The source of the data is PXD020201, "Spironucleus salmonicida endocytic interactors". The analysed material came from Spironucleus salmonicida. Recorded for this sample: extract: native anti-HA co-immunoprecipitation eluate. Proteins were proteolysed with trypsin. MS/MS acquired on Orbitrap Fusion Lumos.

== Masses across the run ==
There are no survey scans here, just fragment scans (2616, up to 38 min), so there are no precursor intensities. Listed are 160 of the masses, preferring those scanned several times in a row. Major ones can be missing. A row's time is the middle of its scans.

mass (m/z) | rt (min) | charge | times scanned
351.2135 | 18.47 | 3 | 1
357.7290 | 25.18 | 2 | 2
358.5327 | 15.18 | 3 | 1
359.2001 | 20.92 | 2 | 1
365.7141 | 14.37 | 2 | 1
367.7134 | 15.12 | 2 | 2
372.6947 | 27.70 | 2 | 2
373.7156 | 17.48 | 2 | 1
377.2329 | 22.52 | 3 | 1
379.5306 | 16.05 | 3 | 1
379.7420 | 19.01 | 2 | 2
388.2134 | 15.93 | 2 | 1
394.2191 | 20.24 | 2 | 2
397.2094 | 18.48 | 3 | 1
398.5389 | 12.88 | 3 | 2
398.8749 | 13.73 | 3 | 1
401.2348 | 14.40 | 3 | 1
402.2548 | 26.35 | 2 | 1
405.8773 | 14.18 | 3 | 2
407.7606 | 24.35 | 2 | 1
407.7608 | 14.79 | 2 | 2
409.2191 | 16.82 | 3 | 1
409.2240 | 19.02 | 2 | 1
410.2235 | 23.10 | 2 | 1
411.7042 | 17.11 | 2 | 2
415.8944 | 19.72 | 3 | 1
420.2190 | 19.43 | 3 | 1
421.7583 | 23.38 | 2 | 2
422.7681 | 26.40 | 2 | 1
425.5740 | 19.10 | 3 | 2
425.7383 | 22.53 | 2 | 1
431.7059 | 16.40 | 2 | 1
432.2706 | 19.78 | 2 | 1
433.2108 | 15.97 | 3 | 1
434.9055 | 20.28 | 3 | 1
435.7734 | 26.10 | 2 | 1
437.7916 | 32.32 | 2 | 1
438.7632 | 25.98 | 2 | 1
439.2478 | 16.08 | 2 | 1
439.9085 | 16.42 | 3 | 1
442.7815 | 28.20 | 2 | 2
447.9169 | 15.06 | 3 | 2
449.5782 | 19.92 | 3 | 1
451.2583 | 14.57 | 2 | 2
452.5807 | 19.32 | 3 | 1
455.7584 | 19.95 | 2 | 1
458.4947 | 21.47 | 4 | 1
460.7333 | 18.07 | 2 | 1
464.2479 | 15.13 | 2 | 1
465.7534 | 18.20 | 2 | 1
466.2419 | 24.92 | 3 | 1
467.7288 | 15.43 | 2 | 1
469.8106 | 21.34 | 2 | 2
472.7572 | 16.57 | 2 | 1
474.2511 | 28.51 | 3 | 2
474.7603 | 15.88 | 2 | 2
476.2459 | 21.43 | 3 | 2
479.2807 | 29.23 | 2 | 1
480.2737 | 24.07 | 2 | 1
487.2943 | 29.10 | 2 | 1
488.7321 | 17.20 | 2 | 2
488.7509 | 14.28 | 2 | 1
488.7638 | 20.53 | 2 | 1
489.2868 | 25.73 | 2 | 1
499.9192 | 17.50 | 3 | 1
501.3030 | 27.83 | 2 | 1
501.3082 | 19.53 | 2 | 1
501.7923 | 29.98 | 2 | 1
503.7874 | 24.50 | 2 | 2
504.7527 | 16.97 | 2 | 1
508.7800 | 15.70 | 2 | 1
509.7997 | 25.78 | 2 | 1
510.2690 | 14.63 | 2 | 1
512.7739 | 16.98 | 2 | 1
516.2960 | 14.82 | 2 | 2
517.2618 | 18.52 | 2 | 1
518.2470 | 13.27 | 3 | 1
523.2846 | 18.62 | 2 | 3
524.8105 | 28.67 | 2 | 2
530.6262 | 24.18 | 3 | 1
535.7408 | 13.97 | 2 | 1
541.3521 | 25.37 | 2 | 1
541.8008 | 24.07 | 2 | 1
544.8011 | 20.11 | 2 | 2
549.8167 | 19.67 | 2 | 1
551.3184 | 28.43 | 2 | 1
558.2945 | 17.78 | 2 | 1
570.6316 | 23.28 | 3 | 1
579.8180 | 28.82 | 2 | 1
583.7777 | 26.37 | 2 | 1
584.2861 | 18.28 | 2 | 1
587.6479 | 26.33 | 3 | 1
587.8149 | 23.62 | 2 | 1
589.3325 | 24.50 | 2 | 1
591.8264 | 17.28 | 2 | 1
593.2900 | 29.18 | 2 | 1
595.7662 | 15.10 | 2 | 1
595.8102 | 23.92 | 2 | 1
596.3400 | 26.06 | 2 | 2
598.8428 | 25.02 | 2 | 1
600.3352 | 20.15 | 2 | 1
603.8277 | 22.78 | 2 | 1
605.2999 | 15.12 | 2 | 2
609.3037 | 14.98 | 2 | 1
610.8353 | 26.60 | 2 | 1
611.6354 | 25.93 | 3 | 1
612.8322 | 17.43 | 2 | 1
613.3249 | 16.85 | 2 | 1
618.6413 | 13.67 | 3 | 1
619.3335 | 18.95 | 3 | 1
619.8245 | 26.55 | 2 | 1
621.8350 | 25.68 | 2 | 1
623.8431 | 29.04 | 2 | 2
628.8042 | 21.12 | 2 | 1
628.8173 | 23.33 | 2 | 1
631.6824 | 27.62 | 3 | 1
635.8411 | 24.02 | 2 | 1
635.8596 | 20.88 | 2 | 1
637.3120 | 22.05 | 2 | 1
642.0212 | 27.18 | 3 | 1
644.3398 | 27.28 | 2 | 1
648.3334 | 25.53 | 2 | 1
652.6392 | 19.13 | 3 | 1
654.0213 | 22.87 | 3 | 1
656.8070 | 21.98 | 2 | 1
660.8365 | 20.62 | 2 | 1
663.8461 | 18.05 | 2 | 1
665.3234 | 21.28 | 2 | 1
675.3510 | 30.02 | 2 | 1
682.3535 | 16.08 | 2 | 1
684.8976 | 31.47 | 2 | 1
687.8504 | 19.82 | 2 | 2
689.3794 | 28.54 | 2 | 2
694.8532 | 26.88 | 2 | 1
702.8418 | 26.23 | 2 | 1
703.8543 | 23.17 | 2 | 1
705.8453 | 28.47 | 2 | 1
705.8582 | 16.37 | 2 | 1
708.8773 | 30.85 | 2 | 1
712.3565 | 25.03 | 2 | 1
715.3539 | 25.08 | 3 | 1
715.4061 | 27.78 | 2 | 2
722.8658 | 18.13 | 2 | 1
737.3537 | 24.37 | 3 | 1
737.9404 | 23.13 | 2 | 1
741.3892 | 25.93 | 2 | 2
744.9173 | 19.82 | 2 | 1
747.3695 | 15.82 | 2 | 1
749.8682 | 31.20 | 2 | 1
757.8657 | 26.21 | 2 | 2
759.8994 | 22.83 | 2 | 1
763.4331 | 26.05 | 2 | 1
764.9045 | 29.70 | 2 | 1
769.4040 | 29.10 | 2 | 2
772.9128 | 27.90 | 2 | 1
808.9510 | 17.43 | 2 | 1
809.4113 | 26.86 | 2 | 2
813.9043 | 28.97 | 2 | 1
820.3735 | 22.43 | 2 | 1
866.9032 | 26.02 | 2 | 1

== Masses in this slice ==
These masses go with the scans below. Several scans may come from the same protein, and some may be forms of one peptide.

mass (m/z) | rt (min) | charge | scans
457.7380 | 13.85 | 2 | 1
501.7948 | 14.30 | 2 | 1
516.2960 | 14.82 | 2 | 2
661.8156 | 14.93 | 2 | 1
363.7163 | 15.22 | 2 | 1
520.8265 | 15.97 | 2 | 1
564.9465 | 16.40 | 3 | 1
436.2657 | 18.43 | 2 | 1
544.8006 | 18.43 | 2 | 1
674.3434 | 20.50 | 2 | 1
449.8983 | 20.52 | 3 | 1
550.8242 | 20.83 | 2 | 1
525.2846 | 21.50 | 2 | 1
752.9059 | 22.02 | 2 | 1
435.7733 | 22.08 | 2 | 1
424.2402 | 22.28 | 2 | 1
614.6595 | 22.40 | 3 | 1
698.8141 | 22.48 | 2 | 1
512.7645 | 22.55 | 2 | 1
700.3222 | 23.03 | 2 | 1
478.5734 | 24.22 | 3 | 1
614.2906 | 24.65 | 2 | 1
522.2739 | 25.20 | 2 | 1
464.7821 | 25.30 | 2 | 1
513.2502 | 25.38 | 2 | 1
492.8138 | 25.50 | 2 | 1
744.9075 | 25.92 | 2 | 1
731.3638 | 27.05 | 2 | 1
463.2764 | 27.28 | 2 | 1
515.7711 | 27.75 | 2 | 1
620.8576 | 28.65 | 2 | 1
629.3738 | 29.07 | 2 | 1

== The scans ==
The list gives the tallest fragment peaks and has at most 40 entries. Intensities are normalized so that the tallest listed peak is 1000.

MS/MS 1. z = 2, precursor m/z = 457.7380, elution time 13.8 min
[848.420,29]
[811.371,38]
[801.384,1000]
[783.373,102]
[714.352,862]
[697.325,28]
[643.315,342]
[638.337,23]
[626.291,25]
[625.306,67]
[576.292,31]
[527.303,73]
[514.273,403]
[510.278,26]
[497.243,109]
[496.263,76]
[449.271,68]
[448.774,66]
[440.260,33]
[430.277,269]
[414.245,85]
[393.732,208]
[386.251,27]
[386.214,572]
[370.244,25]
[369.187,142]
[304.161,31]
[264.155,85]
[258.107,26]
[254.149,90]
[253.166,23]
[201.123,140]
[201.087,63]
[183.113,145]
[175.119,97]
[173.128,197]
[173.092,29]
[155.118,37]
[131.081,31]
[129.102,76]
Annotation:
175.119	y1
386.214	y3
514.273	y4
643.315	y5
714.352	y6
801.384	y7
201.123	b2
369.187	y3-NH3
496.263	y4-H2O
497.243	y4-NH3
625.306	y5-H2O
626.291	y5-NH3
697.325	y6-NH3
783.373	y7-H2O
183.113	b2-H2O
254.149	b3-H2O
173.128	a2
173.092	internal AE-CO
201.087	internal AE
258.107	internal EQ
Putative IDs:
* LSAEQPNR [99%]

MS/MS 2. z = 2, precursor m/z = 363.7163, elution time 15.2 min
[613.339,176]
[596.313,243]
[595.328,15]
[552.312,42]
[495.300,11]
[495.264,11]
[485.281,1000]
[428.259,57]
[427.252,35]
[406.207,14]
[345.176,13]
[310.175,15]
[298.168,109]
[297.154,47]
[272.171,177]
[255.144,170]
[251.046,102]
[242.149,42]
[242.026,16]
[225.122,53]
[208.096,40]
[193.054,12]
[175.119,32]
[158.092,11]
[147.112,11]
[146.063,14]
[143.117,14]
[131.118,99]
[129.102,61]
Annotation:
175.119	y1
272.171	y2
428.259	y4
485.281	y5
613.339	y6
242.149	b2
552.312	b6
158.092	y1-NH3
255.144	y2-NH3
596.313	y6-NH3
225.122	b2-NH3
Putative IDs:
* LQGGVPR [99%]

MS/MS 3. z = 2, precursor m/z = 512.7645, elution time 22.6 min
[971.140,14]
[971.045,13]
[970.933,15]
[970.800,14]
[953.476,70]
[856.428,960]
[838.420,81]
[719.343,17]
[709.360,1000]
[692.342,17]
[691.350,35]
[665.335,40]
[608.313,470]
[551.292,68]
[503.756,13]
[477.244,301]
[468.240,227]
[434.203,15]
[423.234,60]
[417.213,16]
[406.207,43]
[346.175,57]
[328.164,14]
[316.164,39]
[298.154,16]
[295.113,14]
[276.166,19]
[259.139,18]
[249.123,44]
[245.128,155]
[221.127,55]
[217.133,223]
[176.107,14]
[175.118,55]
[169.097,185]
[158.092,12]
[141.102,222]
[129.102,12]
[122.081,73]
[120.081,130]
Annotation:
175.118	y1
276.166	y2
423.234	y3
551.292	y4
608.313	y5
709.360	y6
856.428	y7
953.476	y8
477.244	y8++
169.097	b2
316.164	b3
417.213	b4
158.092	y1-NH3
259.139	y2-NH3
406.207	y3-NH3
691.350	y6-H2O
346.175	y6-H2O++
838.420	y7-H2O
468.240	y8-H2O++
298.154	b3-H2O
141.102	a2
503.756	precursor-H2O++
217.133	internal PF-CO
221.127	internal FT-CO
245.128	internal PF
249.123	internal FT
434.203	internal FTGQ
120.081	Imm-F
Putative IDs:
* APFTGQFTR [99%]

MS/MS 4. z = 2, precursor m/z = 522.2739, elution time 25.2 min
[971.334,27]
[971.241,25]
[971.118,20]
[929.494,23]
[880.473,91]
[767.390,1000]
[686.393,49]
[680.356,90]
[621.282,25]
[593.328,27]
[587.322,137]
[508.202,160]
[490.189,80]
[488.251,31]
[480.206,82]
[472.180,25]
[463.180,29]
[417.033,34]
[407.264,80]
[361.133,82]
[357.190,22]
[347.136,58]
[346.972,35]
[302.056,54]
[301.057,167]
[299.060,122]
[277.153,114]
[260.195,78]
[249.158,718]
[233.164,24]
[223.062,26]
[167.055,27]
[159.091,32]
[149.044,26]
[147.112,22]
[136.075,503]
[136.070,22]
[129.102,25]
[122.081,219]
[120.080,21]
Annotation:
147.112	y1
260.195	y2
407.264	y3
593.328	y5
680.356	y6
767.390	y7
880.473	y8
277.153	b2
129.102	y1-H2O
249.158	a2
361.133	internal SSAD
120.080	Imm-F
136.075	Imm-Y
Putative IDs:
* YISSADFIK [99%]
Probable co-eluting peptide: LGWVAVQNR [z=2] - b3 357.190, y5 587.322, y6 686.393, y8 929.494

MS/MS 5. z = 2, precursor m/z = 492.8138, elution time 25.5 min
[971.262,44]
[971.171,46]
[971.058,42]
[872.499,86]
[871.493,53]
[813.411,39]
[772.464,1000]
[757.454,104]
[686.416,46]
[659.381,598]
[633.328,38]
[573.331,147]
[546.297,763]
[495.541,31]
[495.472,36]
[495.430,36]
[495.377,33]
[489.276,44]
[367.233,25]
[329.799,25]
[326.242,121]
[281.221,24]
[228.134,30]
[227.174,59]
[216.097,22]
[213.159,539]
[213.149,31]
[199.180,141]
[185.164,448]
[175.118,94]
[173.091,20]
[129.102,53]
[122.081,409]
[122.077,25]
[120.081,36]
Annotation:
175.118	y1
489.276	y4
546.297	y5
659.381	y6
772.464	y7
213.159	b2
326.242	b3
185.164	a2
199.180	internal IL-CO
216.097	internal SQ
227.174	internal IL
Putative IDs:
* VILLGSQVR [95%]
Probable co-eluting peptide: INAILEGVR [z=2] - b2 228.134, y5 573.331, y6 686.416, y7 757.454, y8 871.493

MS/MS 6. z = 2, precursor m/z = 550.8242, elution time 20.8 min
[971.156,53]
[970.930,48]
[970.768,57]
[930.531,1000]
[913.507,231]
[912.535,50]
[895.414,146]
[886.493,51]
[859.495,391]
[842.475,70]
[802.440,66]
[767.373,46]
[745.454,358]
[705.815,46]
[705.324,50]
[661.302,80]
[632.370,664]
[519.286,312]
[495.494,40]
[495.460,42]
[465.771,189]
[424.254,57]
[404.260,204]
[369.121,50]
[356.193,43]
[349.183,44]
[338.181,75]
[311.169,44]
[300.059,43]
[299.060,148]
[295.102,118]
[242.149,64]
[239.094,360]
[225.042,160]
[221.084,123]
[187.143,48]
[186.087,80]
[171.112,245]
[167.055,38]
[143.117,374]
Annotation:
404.260	y3
519.286	y4
632.370	y5
745.454	y6
859.495	y7
930.531	y8
465.771	y8++
171.112	b2
242.149	b3
356.193	b4
842.475	y7-NH3
913.507	y8-NH3
338.181	b4-H2O
143.117	a2
186.087	internal AN
Putative IDs:
* AVANLLDRTK [99%]

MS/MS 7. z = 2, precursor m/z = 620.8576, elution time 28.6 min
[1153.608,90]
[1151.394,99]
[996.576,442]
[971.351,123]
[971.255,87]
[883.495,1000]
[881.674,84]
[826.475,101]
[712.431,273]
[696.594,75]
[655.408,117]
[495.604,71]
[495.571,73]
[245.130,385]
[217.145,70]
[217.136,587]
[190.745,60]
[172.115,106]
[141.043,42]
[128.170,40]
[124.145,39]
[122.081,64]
Annotation:
655.408	y6
712.431	y7
826.475	y8
883.495	y9
996.576	y10
245.130	b2
217.136	a2
Putative IDs:
* MLIGNGPGQLLK [90%]

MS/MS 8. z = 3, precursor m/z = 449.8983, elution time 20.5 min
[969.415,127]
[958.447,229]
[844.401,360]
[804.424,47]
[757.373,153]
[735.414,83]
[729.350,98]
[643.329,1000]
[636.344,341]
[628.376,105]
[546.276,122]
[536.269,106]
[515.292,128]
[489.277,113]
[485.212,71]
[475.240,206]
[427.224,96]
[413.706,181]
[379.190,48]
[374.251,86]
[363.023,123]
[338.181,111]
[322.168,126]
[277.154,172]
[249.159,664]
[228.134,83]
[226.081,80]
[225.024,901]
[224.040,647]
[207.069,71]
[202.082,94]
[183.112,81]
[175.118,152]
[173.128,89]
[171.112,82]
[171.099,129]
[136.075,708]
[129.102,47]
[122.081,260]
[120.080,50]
Annotation:
175.118	y1
338.181	y2
475.240	y3
546.276	y4
643.329	y5
322.168	y5++
757.373	y6
379.190	y6++
844.401	y7
958.447	y8
536.269	y9++
277.154	b2
249.159	a2
202.082	internal NS
228.134	internal LN
136.075	Imm-Y
Putative IDs:
* LYLNSNPAHYR [99%]

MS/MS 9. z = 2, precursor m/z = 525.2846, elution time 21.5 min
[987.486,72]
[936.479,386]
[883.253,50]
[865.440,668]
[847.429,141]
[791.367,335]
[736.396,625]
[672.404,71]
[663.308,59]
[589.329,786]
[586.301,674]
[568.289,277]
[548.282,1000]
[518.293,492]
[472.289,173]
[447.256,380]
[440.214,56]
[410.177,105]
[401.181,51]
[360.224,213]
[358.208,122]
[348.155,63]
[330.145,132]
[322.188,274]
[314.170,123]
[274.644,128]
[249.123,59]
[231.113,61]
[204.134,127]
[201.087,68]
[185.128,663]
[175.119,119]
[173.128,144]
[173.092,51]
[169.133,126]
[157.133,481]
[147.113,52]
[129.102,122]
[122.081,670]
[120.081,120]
Annotation:
147.113	y1
204.134	y2
360.224	y4
447.256	y5
518.293	y6
589.329	y7
736.396	y8
865.440	y9
936.479	y10
185.128	b2
314.170	b3
129.102	y1-H2O
847.429	y9-H2O
157.133	a2
173.092	internal AE-CO
201.087	internal AE
330.145	internal AEF-H2O
348.155	internal AEF
120.081	Imm-F
Putative IDs:
* LAEFAASGVGK [99%]
Probable co-eluting peptide: KQTPMPVQDPEFR [z=3] - y1 175.119, y2 322.188, b3 358.208, y4 548.282, b5 586.301, y5 663.308, y6 791.367, y8 987.486

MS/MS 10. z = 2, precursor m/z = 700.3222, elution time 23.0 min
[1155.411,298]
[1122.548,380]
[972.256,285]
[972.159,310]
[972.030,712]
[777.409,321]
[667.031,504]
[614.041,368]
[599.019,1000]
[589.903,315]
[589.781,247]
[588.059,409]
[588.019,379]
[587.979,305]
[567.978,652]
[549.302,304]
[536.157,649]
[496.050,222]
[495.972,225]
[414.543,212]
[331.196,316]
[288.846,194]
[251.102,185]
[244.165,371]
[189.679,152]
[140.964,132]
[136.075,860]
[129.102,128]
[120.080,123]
Annotation:
244.165	y2
331.196	y3
549.302	y5
777.409	y7
129.102	y1-H2O
251.102	a2
120.080	Imm-F
136.075	Imm-Y
Putative IDs:
* YDDTQDIAFSPK [90%]

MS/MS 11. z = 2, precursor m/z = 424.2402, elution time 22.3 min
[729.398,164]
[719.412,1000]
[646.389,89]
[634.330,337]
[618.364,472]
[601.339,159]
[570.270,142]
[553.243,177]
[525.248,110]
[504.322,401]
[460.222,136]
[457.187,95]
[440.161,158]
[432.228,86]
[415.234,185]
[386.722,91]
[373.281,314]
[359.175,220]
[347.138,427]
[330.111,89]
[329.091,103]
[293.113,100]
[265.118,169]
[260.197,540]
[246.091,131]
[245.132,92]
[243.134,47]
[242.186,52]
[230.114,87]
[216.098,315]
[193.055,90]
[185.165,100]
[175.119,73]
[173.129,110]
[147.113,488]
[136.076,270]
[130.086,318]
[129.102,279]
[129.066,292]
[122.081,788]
Annotation:
147.113	y1
260.197	y2
373.281	y3
504.322	y4
618.364	y5
719.412	y6
129.066	b2
230.114	b3
129.102	y1-H2O
130.086	y1-NH3
242.186	y2-H2O
601.339	y5-NH3
386.722	y7-H2O++
457.187	b5-H2O
570.270	b6-H2O
415.234	precursor-H2O++
216.098	internal TN
245.132	internal ML
246.091	internal NM
347.138	internal TNM
359.175	internal NML
460.222	internal TNML
Putative IDs:
* GATNMLLK [95%]

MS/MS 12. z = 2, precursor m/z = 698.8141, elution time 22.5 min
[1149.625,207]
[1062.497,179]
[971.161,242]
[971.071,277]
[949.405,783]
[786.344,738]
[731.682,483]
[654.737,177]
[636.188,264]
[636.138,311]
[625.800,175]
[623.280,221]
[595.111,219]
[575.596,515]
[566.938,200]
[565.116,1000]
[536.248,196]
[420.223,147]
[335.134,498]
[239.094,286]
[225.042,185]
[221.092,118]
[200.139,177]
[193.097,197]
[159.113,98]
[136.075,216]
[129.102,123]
Annotation:
536.248	y5
623.280	y6
786.344	y7
949.405	y8
1062.497	y9
221.092	b2
335.134	b3
129.102	y1-H2O
193.097	a2
136.075	Imm-Y
Putative IDs:
* GYNIYYSSGNMK [99%]

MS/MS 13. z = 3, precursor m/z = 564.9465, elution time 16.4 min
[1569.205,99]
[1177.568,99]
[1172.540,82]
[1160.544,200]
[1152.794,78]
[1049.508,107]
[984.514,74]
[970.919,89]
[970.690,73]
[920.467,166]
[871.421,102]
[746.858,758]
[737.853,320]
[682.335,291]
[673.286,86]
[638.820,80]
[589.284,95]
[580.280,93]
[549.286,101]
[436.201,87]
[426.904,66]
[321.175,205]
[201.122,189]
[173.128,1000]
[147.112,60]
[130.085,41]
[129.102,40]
Annotation:
147.112	y1
321.175	y3
436.201	y4
549.286	y5
920.467	y8
1049.508	y9
1177.568	y10
589.284	y10++
638.820	y11++
682.335	y12++
746.858	y13++
201.122	b2
129.102	y1-H2O
130.085	y1-NH3
1160.544	y10-NH3
580.280	y10-H2O++
737.853	y13-H2O++
173.128	a2
Putative IDs:
* SIESVQENKEIDSSK [99%]

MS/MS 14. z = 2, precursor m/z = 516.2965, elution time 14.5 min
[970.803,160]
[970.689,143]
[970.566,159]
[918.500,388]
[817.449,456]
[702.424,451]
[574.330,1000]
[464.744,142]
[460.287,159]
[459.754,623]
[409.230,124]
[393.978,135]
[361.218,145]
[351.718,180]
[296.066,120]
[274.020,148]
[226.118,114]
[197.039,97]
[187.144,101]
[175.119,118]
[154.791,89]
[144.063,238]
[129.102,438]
Annotation:
175.119	y1
361.218	y3
460.287	y4
574.330	y5
702.424	y6
351.718	y6++
817.449	y7
409.230	y7++
918.500	y8
459.754	y8++
187.144	a2
Putative IDs:
* LTDKNVSVR [99%]

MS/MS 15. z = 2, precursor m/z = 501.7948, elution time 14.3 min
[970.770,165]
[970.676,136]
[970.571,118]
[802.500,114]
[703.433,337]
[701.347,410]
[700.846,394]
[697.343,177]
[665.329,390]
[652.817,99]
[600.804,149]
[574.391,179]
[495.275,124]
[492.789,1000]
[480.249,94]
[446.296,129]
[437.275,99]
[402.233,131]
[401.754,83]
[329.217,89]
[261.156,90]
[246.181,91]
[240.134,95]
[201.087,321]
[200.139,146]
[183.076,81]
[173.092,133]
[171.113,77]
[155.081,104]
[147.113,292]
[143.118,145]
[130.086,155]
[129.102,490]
Annotation:
147.113	y1
246.181	y2
446.296	y4
574.391	y5
703.433	y6
802.500	y7
401.754	y7++
437.275	y8++
201.087	b2
129.102	y1-H2O
130.086	y1-NH3
183.076	b2-H2O
173.092	a2
492.789	precursor-H2O++
143.118	internal AV-CO
171.113	internal AV
329.217	internal KTV
Putative IDs:
* EAVEKTVVK [99%]

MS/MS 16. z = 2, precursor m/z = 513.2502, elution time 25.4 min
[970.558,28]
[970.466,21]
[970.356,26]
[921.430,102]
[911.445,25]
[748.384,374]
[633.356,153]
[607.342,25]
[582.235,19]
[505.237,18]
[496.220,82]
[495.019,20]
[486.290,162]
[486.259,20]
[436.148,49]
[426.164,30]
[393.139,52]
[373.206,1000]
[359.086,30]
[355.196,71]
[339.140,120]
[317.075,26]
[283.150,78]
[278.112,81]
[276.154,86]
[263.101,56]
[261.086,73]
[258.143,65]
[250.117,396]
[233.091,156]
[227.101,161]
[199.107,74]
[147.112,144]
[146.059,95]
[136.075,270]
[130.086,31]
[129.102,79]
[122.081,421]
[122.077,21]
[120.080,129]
Annotation:
147.112	y1
276.154	y2
373.206	y3
486.290	y4
633.356	y5
748.384	y6
911.445	y7
278.112	b2
393.139	b3
129.102	y1-H2O
130.086	y1-NH3
258.143	y2-H2O
355.196	y3-H2O
261.086	b2-NH3
250.117	a2
199.107	internal PE-CO
227.101	internal PE
263.101	internal DF
426.164	internal YDF
120.080	Imm-F
136.075	Imm-Y
Putative IDs:
* NYDFLPEK [99%]

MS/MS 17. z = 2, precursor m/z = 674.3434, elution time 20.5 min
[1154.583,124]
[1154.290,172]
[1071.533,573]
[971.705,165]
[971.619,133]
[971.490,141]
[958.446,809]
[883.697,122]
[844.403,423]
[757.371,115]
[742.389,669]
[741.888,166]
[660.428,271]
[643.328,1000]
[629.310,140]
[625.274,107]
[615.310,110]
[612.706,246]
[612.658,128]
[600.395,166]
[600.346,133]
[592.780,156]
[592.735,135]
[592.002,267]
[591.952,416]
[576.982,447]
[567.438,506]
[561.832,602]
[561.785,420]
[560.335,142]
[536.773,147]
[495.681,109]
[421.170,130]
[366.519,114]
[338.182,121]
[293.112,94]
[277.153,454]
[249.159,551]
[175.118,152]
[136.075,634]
The same neutral mass as scan 8, in a different charge state and at about the same time. Recurring here: scan 8's b2, y1, y2, y5, y6, y7 and y8.
Annotation:
175.118	y1
338.182	y2
643.328	y5
757.371	y6
844.403	y7
958.446	y8
1071.533	y9
277.153	b2
249.159	a2
136.075	Imm-Y
Putative IDs:
* LYLNSNPAHYR [99%]

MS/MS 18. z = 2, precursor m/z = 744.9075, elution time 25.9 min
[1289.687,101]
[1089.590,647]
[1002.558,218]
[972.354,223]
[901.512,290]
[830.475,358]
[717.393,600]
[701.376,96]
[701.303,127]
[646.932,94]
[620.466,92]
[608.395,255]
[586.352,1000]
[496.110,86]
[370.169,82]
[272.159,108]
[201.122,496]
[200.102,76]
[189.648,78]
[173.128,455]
Annotation:
586.352	y5
717.393	y6
830.475	y7
901.512	y8
1002.558	y9
1089.590	y10
201.122	b2
272.159	b3
173.128	a2
200.102	internal AQ
Putative IDs:
* SIAQSTAIMPTLQK [99%]

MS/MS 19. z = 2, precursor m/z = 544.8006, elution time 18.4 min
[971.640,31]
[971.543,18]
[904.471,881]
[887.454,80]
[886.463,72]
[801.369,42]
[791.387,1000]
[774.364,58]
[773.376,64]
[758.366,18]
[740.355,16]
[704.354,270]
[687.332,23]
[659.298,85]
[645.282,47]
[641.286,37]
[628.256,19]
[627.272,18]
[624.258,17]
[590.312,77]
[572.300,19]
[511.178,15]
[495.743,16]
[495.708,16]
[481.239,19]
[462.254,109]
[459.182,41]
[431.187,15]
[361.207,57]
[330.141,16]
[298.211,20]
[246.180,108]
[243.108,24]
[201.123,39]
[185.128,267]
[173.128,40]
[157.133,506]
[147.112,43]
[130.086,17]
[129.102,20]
Annotation:
147.112	y1
246.180	y2
361.207	y3
462.254	y4
590.312	y5
704.354	y6
791.387	y7
904.471	y8
185.128	b2
298.211	b3
129.102	y1-H2O
130.086	y1-NH3
572.300	y5-H2O
687.332	y6-NH3
773.376	y7-H2O
774.364	y7-NH3
886.463	y8-H2O
157.133	a2
173.128	internal LS-CO
201.123	internal LS
243.108	internal NQ
330.141	internal SNQ
431.187	internal SNQT
459.182	internal NQTD
Putative IDs:
* AILSNQTDVK [99%]

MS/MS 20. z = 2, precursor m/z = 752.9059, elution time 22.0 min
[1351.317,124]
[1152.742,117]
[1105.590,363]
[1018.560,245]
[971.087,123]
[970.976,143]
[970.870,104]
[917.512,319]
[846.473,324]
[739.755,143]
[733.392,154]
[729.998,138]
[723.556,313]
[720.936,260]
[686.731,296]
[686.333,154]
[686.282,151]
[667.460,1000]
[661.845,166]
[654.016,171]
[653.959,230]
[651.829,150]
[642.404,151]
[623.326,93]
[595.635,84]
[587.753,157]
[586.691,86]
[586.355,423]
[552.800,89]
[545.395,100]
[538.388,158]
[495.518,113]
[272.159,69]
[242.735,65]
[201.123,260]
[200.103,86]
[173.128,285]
Compared with scan 18, the neutral mass is about 16.00 Da heavier. Shared peaks include scan 18's b2, b3 and y5. Moved by the same mass: scan 18's y6 to 733.392, y7 to 846.473, y8 to 917.512, y9 to 1018.560, y10 to 1105.590.
Annotation:
586.355	y5
733.392	y6
846.473	y7
917.512	y8
1018.560	y9
1105.590	y10
201.123	b2
272.159	b3
173.128	a2
Putative IDs:
* SIAQSTAIM[Oxidation]PTLQK [99%]

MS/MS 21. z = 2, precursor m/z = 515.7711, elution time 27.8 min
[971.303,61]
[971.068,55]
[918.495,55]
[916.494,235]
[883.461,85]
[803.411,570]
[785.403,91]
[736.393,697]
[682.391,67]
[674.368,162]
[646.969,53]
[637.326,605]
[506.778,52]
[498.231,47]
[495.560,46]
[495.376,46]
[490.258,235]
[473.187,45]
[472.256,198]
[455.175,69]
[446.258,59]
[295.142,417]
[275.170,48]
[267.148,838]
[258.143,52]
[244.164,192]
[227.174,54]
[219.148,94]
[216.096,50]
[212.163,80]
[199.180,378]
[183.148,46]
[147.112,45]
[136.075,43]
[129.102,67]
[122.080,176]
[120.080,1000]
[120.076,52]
Annotation:
147.112	y1
275.170	y2
490.258	y4
637.326	y5
736.393	y6
883.461	y7
295.142	b2
129.102	y1-H2O
258.143	y2-NH3
267.148	a2
216.096	internal SQ
120.080	Imm-F
Putative IDs:
* FFVFSQQK [99%]

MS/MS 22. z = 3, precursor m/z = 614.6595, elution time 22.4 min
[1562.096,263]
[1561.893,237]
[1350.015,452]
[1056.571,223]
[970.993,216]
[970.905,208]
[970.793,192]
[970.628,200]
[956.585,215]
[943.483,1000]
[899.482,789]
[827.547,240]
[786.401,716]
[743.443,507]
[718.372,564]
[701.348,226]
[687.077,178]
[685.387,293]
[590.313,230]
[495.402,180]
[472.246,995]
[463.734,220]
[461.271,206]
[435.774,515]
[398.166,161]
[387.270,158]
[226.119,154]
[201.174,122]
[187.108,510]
Annotation:
461.271	y4
590.313	y5
718.372	y6
943.483	y8
472.246	y8++
1056.571	y9
786.401	b7
899.482	b8
701.348	y6-NH3
463.734	y8-NH3++
398.166	b4-H2O
187.108	a2
226.119	internal PQ
Putative IDs:
* DVSNKLELPQQESINK [90%]

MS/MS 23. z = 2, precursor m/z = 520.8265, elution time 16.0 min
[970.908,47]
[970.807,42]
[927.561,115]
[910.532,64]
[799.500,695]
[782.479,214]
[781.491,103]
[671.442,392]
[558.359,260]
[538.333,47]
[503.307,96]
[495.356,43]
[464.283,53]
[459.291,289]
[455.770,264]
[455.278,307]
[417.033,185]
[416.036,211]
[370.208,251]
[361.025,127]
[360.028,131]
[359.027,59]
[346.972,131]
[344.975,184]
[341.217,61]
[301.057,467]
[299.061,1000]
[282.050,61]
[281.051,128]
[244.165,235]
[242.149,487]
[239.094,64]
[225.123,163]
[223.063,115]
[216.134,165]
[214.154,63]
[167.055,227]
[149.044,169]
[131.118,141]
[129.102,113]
Annotation:
244.165	y2
459.291	y4
558.359	y5
671.442	y6
799.500	y7
927.561	y8
464.283	y8++
242.149	b2
370.208	b3
129.102	y1-H2O
781.491	y7-H2O
782.479	y7-NH3
910.532	y8-NH3
455.278	y8-H2O++
455.770	y8-NH3++
225.123	b2-NH3
214.154	a2
216.134	internal SK
341.217	internal QLV
Putative IDs:
* IQQLVSKPK [99%]

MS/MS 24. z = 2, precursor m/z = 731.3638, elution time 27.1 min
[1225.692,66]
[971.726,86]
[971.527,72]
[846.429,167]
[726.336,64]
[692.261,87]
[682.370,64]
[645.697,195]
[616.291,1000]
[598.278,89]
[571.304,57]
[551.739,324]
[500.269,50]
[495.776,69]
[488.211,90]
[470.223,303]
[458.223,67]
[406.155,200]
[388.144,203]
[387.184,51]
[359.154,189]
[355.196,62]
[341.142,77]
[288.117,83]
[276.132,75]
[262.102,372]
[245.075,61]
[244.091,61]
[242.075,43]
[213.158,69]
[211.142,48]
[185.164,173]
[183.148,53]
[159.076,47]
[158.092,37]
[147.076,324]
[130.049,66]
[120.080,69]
Annotation:
147.076	y1
262.102	y2
406.155	y4
616.291	y6
213.158	b2
500.269	b5
571.304	b6
846.429	b8
130.049	y1-NH3
244.091	y2-H2O
245.075	y2-NH3
388.144	y4-H2O
598.278	y6-H2O
726.336	y7-H2O
185.164	a2
159.076	internal SA
183.148	internal PI-CO
211.142	internal PI
276.132	internal FQ
288.117	internal SAE
355.196	internal PIGS
359.154	internal SAEA
387.184	internal VSAE
470.223	internal PIGSD
120.080	Imm-F
Putative IDs:
* IVSAEAFQPIGSDQ [99%]

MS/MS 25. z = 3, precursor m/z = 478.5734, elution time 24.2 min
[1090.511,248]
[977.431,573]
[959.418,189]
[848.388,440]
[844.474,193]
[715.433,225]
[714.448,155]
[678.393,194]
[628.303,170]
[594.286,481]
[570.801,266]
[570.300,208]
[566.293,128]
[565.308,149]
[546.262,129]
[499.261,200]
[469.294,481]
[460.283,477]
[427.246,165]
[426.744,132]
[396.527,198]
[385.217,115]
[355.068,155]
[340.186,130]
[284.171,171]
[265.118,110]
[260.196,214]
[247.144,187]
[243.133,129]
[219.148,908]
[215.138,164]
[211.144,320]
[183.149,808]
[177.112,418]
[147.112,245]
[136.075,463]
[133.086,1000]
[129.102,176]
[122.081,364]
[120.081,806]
Annotation:
147.112	y1
284.171	y2
385.217	y3
499.261	y4
628.303	y5
848.388	y7
977.431	y8
1090.511	y9
594.286	y10++
396.527	y10+++
247.144	b2
129.102	y1-H2O
959.418	y8-H2O
219.148	a2
183.149	internal PL-CO
211.144	internal PL
215.138	internal LE-CO
243.133	internal LE
340.186	internal PLE
120.081	Imm-F
136.075	Imm-Y
Putative IDs:
* VFPLEGYENTHK [99%]

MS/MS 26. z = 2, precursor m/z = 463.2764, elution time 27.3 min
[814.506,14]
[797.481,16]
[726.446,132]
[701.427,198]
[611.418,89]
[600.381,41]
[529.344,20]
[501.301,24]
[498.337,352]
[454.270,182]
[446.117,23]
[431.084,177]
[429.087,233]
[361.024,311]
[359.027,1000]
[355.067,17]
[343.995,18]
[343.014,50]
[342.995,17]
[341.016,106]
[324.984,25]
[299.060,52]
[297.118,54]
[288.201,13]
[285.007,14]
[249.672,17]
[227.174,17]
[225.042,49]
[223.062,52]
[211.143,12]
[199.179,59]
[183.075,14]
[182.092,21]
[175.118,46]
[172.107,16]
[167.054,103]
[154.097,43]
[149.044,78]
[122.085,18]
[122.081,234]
Annotation:
175.118	y1
288.201	y2
498.337	y4
249.672	y4++
611.418	y5
726.446	y6
797.481	y7
182.092	b2-H2O
183.075	b2-NH3
297.118	b3-H2O
172.107	a2
454.270	precursor-H2O++
Putative IDs:
* QADLPLLR [99%]

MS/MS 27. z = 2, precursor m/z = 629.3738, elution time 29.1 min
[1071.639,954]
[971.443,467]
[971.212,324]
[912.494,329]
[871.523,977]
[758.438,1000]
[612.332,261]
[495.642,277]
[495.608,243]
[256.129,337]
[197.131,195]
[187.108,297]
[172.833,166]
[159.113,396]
Annotation:
758.438	y6
871.523	y7
1071.639	y9
187.108	b2
256.129	b3-H2O
159.113	a2
Putative IDs:
* SVSIIEQQLLK [90%]

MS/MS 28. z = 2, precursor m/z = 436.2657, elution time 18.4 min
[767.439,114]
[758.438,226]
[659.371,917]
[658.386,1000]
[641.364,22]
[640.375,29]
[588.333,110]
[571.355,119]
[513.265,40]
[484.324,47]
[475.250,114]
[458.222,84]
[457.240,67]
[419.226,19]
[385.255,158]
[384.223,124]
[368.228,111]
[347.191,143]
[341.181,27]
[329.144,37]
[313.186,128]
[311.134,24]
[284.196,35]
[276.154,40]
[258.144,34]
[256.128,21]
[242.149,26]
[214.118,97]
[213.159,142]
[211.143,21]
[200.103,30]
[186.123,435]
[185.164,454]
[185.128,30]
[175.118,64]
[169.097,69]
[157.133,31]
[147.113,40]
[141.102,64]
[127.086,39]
Annotation:
147.113	y1
276.154	y2
347.191	y3
475.250	y4
588.333	y5
659.371	y6
758.438	y7
213.159	b2
284.196	b3
258.144	y2-H2O
457.240	y4-H2O
458.222	y4-NH3
641.364	y6-H2O
185.164	a2
157.133	internal AI-CO
185.128	internal AI
200.103	internal QA
242.149	internal IQ
311.134	internal QAE-H2O
313.186	internal AIQ
329.144	internal QAE
384.223	internal AIQA
Putative IDs:
* IVAIQAEK [99%]
Probable co-eluting peptide: NVSSVPIR [z=2] - y1 175.118, b2 214.118, y3 385.255, y4 484.324, y5 571.355, y6 658.386

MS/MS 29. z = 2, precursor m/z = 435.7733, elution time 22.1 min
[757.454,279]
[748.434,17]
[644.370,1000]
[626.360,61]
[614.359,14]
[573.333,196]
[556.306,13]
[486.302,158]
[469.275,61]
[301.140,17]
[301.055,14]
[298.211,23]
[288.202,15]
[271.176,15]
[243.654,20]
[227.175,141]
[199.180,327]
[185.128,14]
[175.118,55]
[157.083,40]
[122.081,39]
Annotation:
175.118	y1
288.202	y2
486.302	y4
243.654	y4++
573.333	y5
644.370	y6
757.454	y7
227.175	b2
298.211	b3
271.176	y2-NH3
469.275	y4-NH3
556.306	y5-NH3
626.360	y6-H2O
199.180	a2
185.128	internal LA
Putative IDs:
* ILASPTLR [99%]

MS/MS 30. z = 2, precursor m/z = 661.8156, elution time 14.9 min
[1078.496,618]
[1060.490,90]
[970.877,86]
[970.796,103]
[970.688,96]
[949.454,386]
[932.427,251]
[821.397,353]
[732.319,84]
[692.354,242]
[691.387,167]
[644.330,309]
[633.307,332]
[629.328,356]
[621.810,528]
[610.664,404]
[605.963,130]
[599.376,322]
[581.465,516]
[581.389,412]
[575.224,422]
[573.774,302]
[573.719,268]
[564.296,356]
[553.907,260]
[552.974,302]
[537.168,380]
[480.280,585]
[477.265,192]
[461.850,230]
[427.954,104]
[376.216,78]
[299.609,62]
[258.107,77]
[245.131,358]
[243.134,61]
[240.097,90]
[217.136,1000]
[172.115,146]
Annotation:
376.216	y4
477.265	y5
564.296	y6
692.354	y7
821.397	y8
949.454	y9
1078.496	y10
245.131	b2
932.427	y9-NH3
1060.490	y10-H2O
217.136	a2
Putative IDs:
* MLEQEQSTSAAK [99%]

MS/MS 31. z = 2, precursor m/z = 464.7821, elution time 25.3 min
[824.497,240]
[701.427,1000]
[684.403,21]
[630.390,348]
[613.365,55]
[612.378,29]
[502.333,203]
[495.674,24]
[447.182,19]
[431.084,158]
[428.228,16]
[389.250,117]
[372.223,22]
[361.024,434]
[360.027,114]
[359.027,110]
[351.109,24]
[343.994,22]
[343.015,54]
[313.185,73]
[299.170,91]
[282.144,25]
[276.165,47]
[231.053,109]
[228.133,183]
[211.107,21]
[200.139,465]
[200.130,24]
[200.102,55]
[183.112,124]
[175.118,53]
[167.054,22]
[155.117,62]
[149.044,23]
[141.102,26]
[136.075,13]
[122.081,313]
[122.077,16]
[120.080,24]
Annotation:
175.118	y1
276.165	y2
389.250	y3
502.333	y4
630.390	y5
701.427	y6
228.133	b2
299.170	b3
372.223	y3-NH3
612.378	y5-H2O
613.365	y5-NH3
684.403	y6-NH3
211.107	b2-NH3
282.144	b3-NH3
200.139	a2
200.102	internal AQ
313.185	internal LAQ
Putative IDs:
* NLAQIITR [99%]

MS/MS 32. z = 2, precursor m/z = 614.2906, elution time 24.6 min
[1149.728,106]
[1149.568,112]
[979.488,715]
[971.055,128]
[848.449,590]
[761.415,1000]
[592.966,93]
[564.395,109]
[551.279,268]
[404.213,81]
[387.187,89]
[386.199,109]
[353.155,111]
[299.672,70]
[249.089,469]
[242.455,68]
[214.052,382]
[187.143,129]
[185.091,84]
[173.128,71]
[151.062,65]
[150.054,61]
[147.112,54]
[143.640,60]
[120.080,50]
Annotation:
147.112	y1
404.213	y3
551.279	y4
761.415	y6
848.449	y7
979.488	y8
249.089	b2
386.199	y3-H2O
387.187	y3-NH3
185.091	b2-CH4SO
120.080	Imm-F
Putative IDs:
* TM[Oxidation]MSPLFQEK [99%]

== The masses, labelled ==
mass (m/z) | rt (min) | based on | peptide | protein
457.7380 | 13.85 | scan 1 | LSAEQPNR | Uncharacterized protein (V6LL83)
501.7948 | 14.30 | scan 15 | EAVEKTVVK | Kinesin-like protein (V6LUF5)
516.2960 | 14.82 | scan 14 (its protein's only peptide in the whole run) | LTDKNVSVR | Uncharacterized protein (V6LAW4) (rests on one peptide)
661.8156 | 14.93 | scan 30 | MLEQEQSTSAAK | Kinesin-like protein (V6LUF5)
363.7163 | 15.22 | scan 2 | LQGGVPR | Sec7 domain-containing protein (V6LTB4)
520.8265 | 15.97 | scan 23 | IQQLVSKPK | Sec7 domain-containing protein (V6LTB4)
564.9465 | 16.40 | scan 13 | SIESVQENKEIDSSK | Uncharacterized protein (V6LL83)
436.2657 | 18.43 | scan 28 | IVAIQAEK | Threonine dehydratase (A0A9P8S100)
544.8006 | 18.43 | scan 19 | AILSNQTDVK | Long chain fatty acid CoA ligase (V6LQK5)
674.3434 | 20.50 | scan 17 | LYLNSNPAHYR | Long chain fatty acid CoA ligase (V6LQK5)
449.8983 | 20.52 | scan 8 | LYLNSNPAHYR | Long chain fatty acid CoA ligase (V6LQK5)
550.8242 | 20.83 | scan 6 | AVANLLDRTK | Uncharacterized protein (V6LUM9)
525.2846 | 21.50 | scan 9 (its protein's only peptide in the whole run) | LAEFAASGVGK | Transketolase (V6LP03) (rests on one peptide)
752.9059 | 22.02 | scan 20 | SIAQSTAIM[Oxidation]PTLQK | Uncharacterized protein (V6LL83)
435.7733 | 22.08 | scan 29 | ILASPTLR | Threonine dehydratase (A0A9P8S100)
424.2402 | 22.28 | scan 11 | GATNMLLK | Threonine dehydratase (A0A9P8S100)
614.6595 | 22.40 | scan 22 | DVSNKLELPQQESINK | Uncharacterized protein (V6LL83)
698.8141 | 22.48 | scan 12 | GYNIYYSSGNMK | Long chain fatty acid CoA ligase (V6LQK5)
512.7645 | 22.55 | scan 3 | APFTGQFTR | Threonine dehydratase (A0A9P8S100)
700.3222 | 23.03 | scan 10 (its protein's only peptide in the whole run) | YDDTQDIAFSPK | Uncharacterized protein (V6LW32) (rests on one peptide)
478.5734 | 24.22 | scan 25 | VFPLEGYENTHK | Threonine dehydratase (A0A9P8S100)
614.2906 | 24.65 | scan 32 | TM[Oxidation]MSPLFQEK | Uncharacterized protein (V6LL83)
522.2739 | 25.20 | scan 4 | YISSADFIK | Sec7 domain-containing protein (V6LTB4)
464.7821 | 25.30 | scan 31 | NLAQIITR | Uncharacterized protein (V6LUM9)
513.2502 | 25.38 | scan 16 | NYDFLPEK | Threonine dehydratase (A0A9P8S100)
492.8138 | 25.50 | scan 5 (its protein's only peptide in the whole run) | VILLGSQVR | WD40 domain-containing protein (V6LCI4) (rests on one peptide)
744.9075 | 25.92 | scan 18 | SIAQSTAIMPTLQK | Uncharacterized protein (V6LL83)
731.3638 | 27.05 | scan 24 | IVSAEAFQPIGSDQ | Uncharacterized protein (V6LUM9)
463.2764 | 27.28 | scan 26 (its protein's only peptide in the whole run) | QADLPLLR | Uncharacterized protein (V6LY32) (rests on one peptide)
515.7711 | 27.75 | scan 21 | FFVFSQQK | Sec7 domain-containing protein (V6LTB4)
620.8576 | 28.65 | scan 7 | MLIGNGPGQLLK | Threonine dehydratase (A0A9P8S100)
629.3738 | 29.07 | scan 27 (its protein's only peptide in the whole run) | SVSIIEQQLLK | Replication factor C, subunit 1 (V6LSB1) (rests on one peptide)

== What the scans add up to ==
- Scans 1, 13, 18, 20, 22 and 32: 5 peptides of Uncharacterized protein (SS50377_15494, V6LL83). These scans cover residues 150-157, 349-358, 468-482, 527-540 and 560-575 of its 868 residues.
- Scans 2, 4, 21 and 23: 4 peptides of Sec7 domain-containing protein (SS50377_12222, V6LTB4). These scans cover residues 266-274, 396-404, 489-495 and 824-831 of its 979 residues.
- Scans 3, 7, 11, 16, 25, 28 and 29: 7 peptides of Threonine dehydratase (SS50377_22106, A0A9P8S100). These scans cover residues 43-50, 107-115, 214-221, 499-506, 643-662 and 776-787 of its 854 residues.
- Scans 6, 24 and 31: 3 peptides of Uncharacterized protein (SS50377_15511, V6LUM9). These scans cover residues 232-239, 568-577 and 612-625 of its 625 residues.
- Scans 8, 12, 17 and 19: 3 peptides of Long chain fatty acid CoA ligase (SS50377_17341, V6LQK5). These scans cover residues 225-234, 337-348 and 400-410 of its 734 residues.
- Scans 15 and 30: 2 peptides of Kinesin-like protein (SS50377_11995, V6LUF5). These scans cover residues 431-442 and 638-646 of its 646 residues.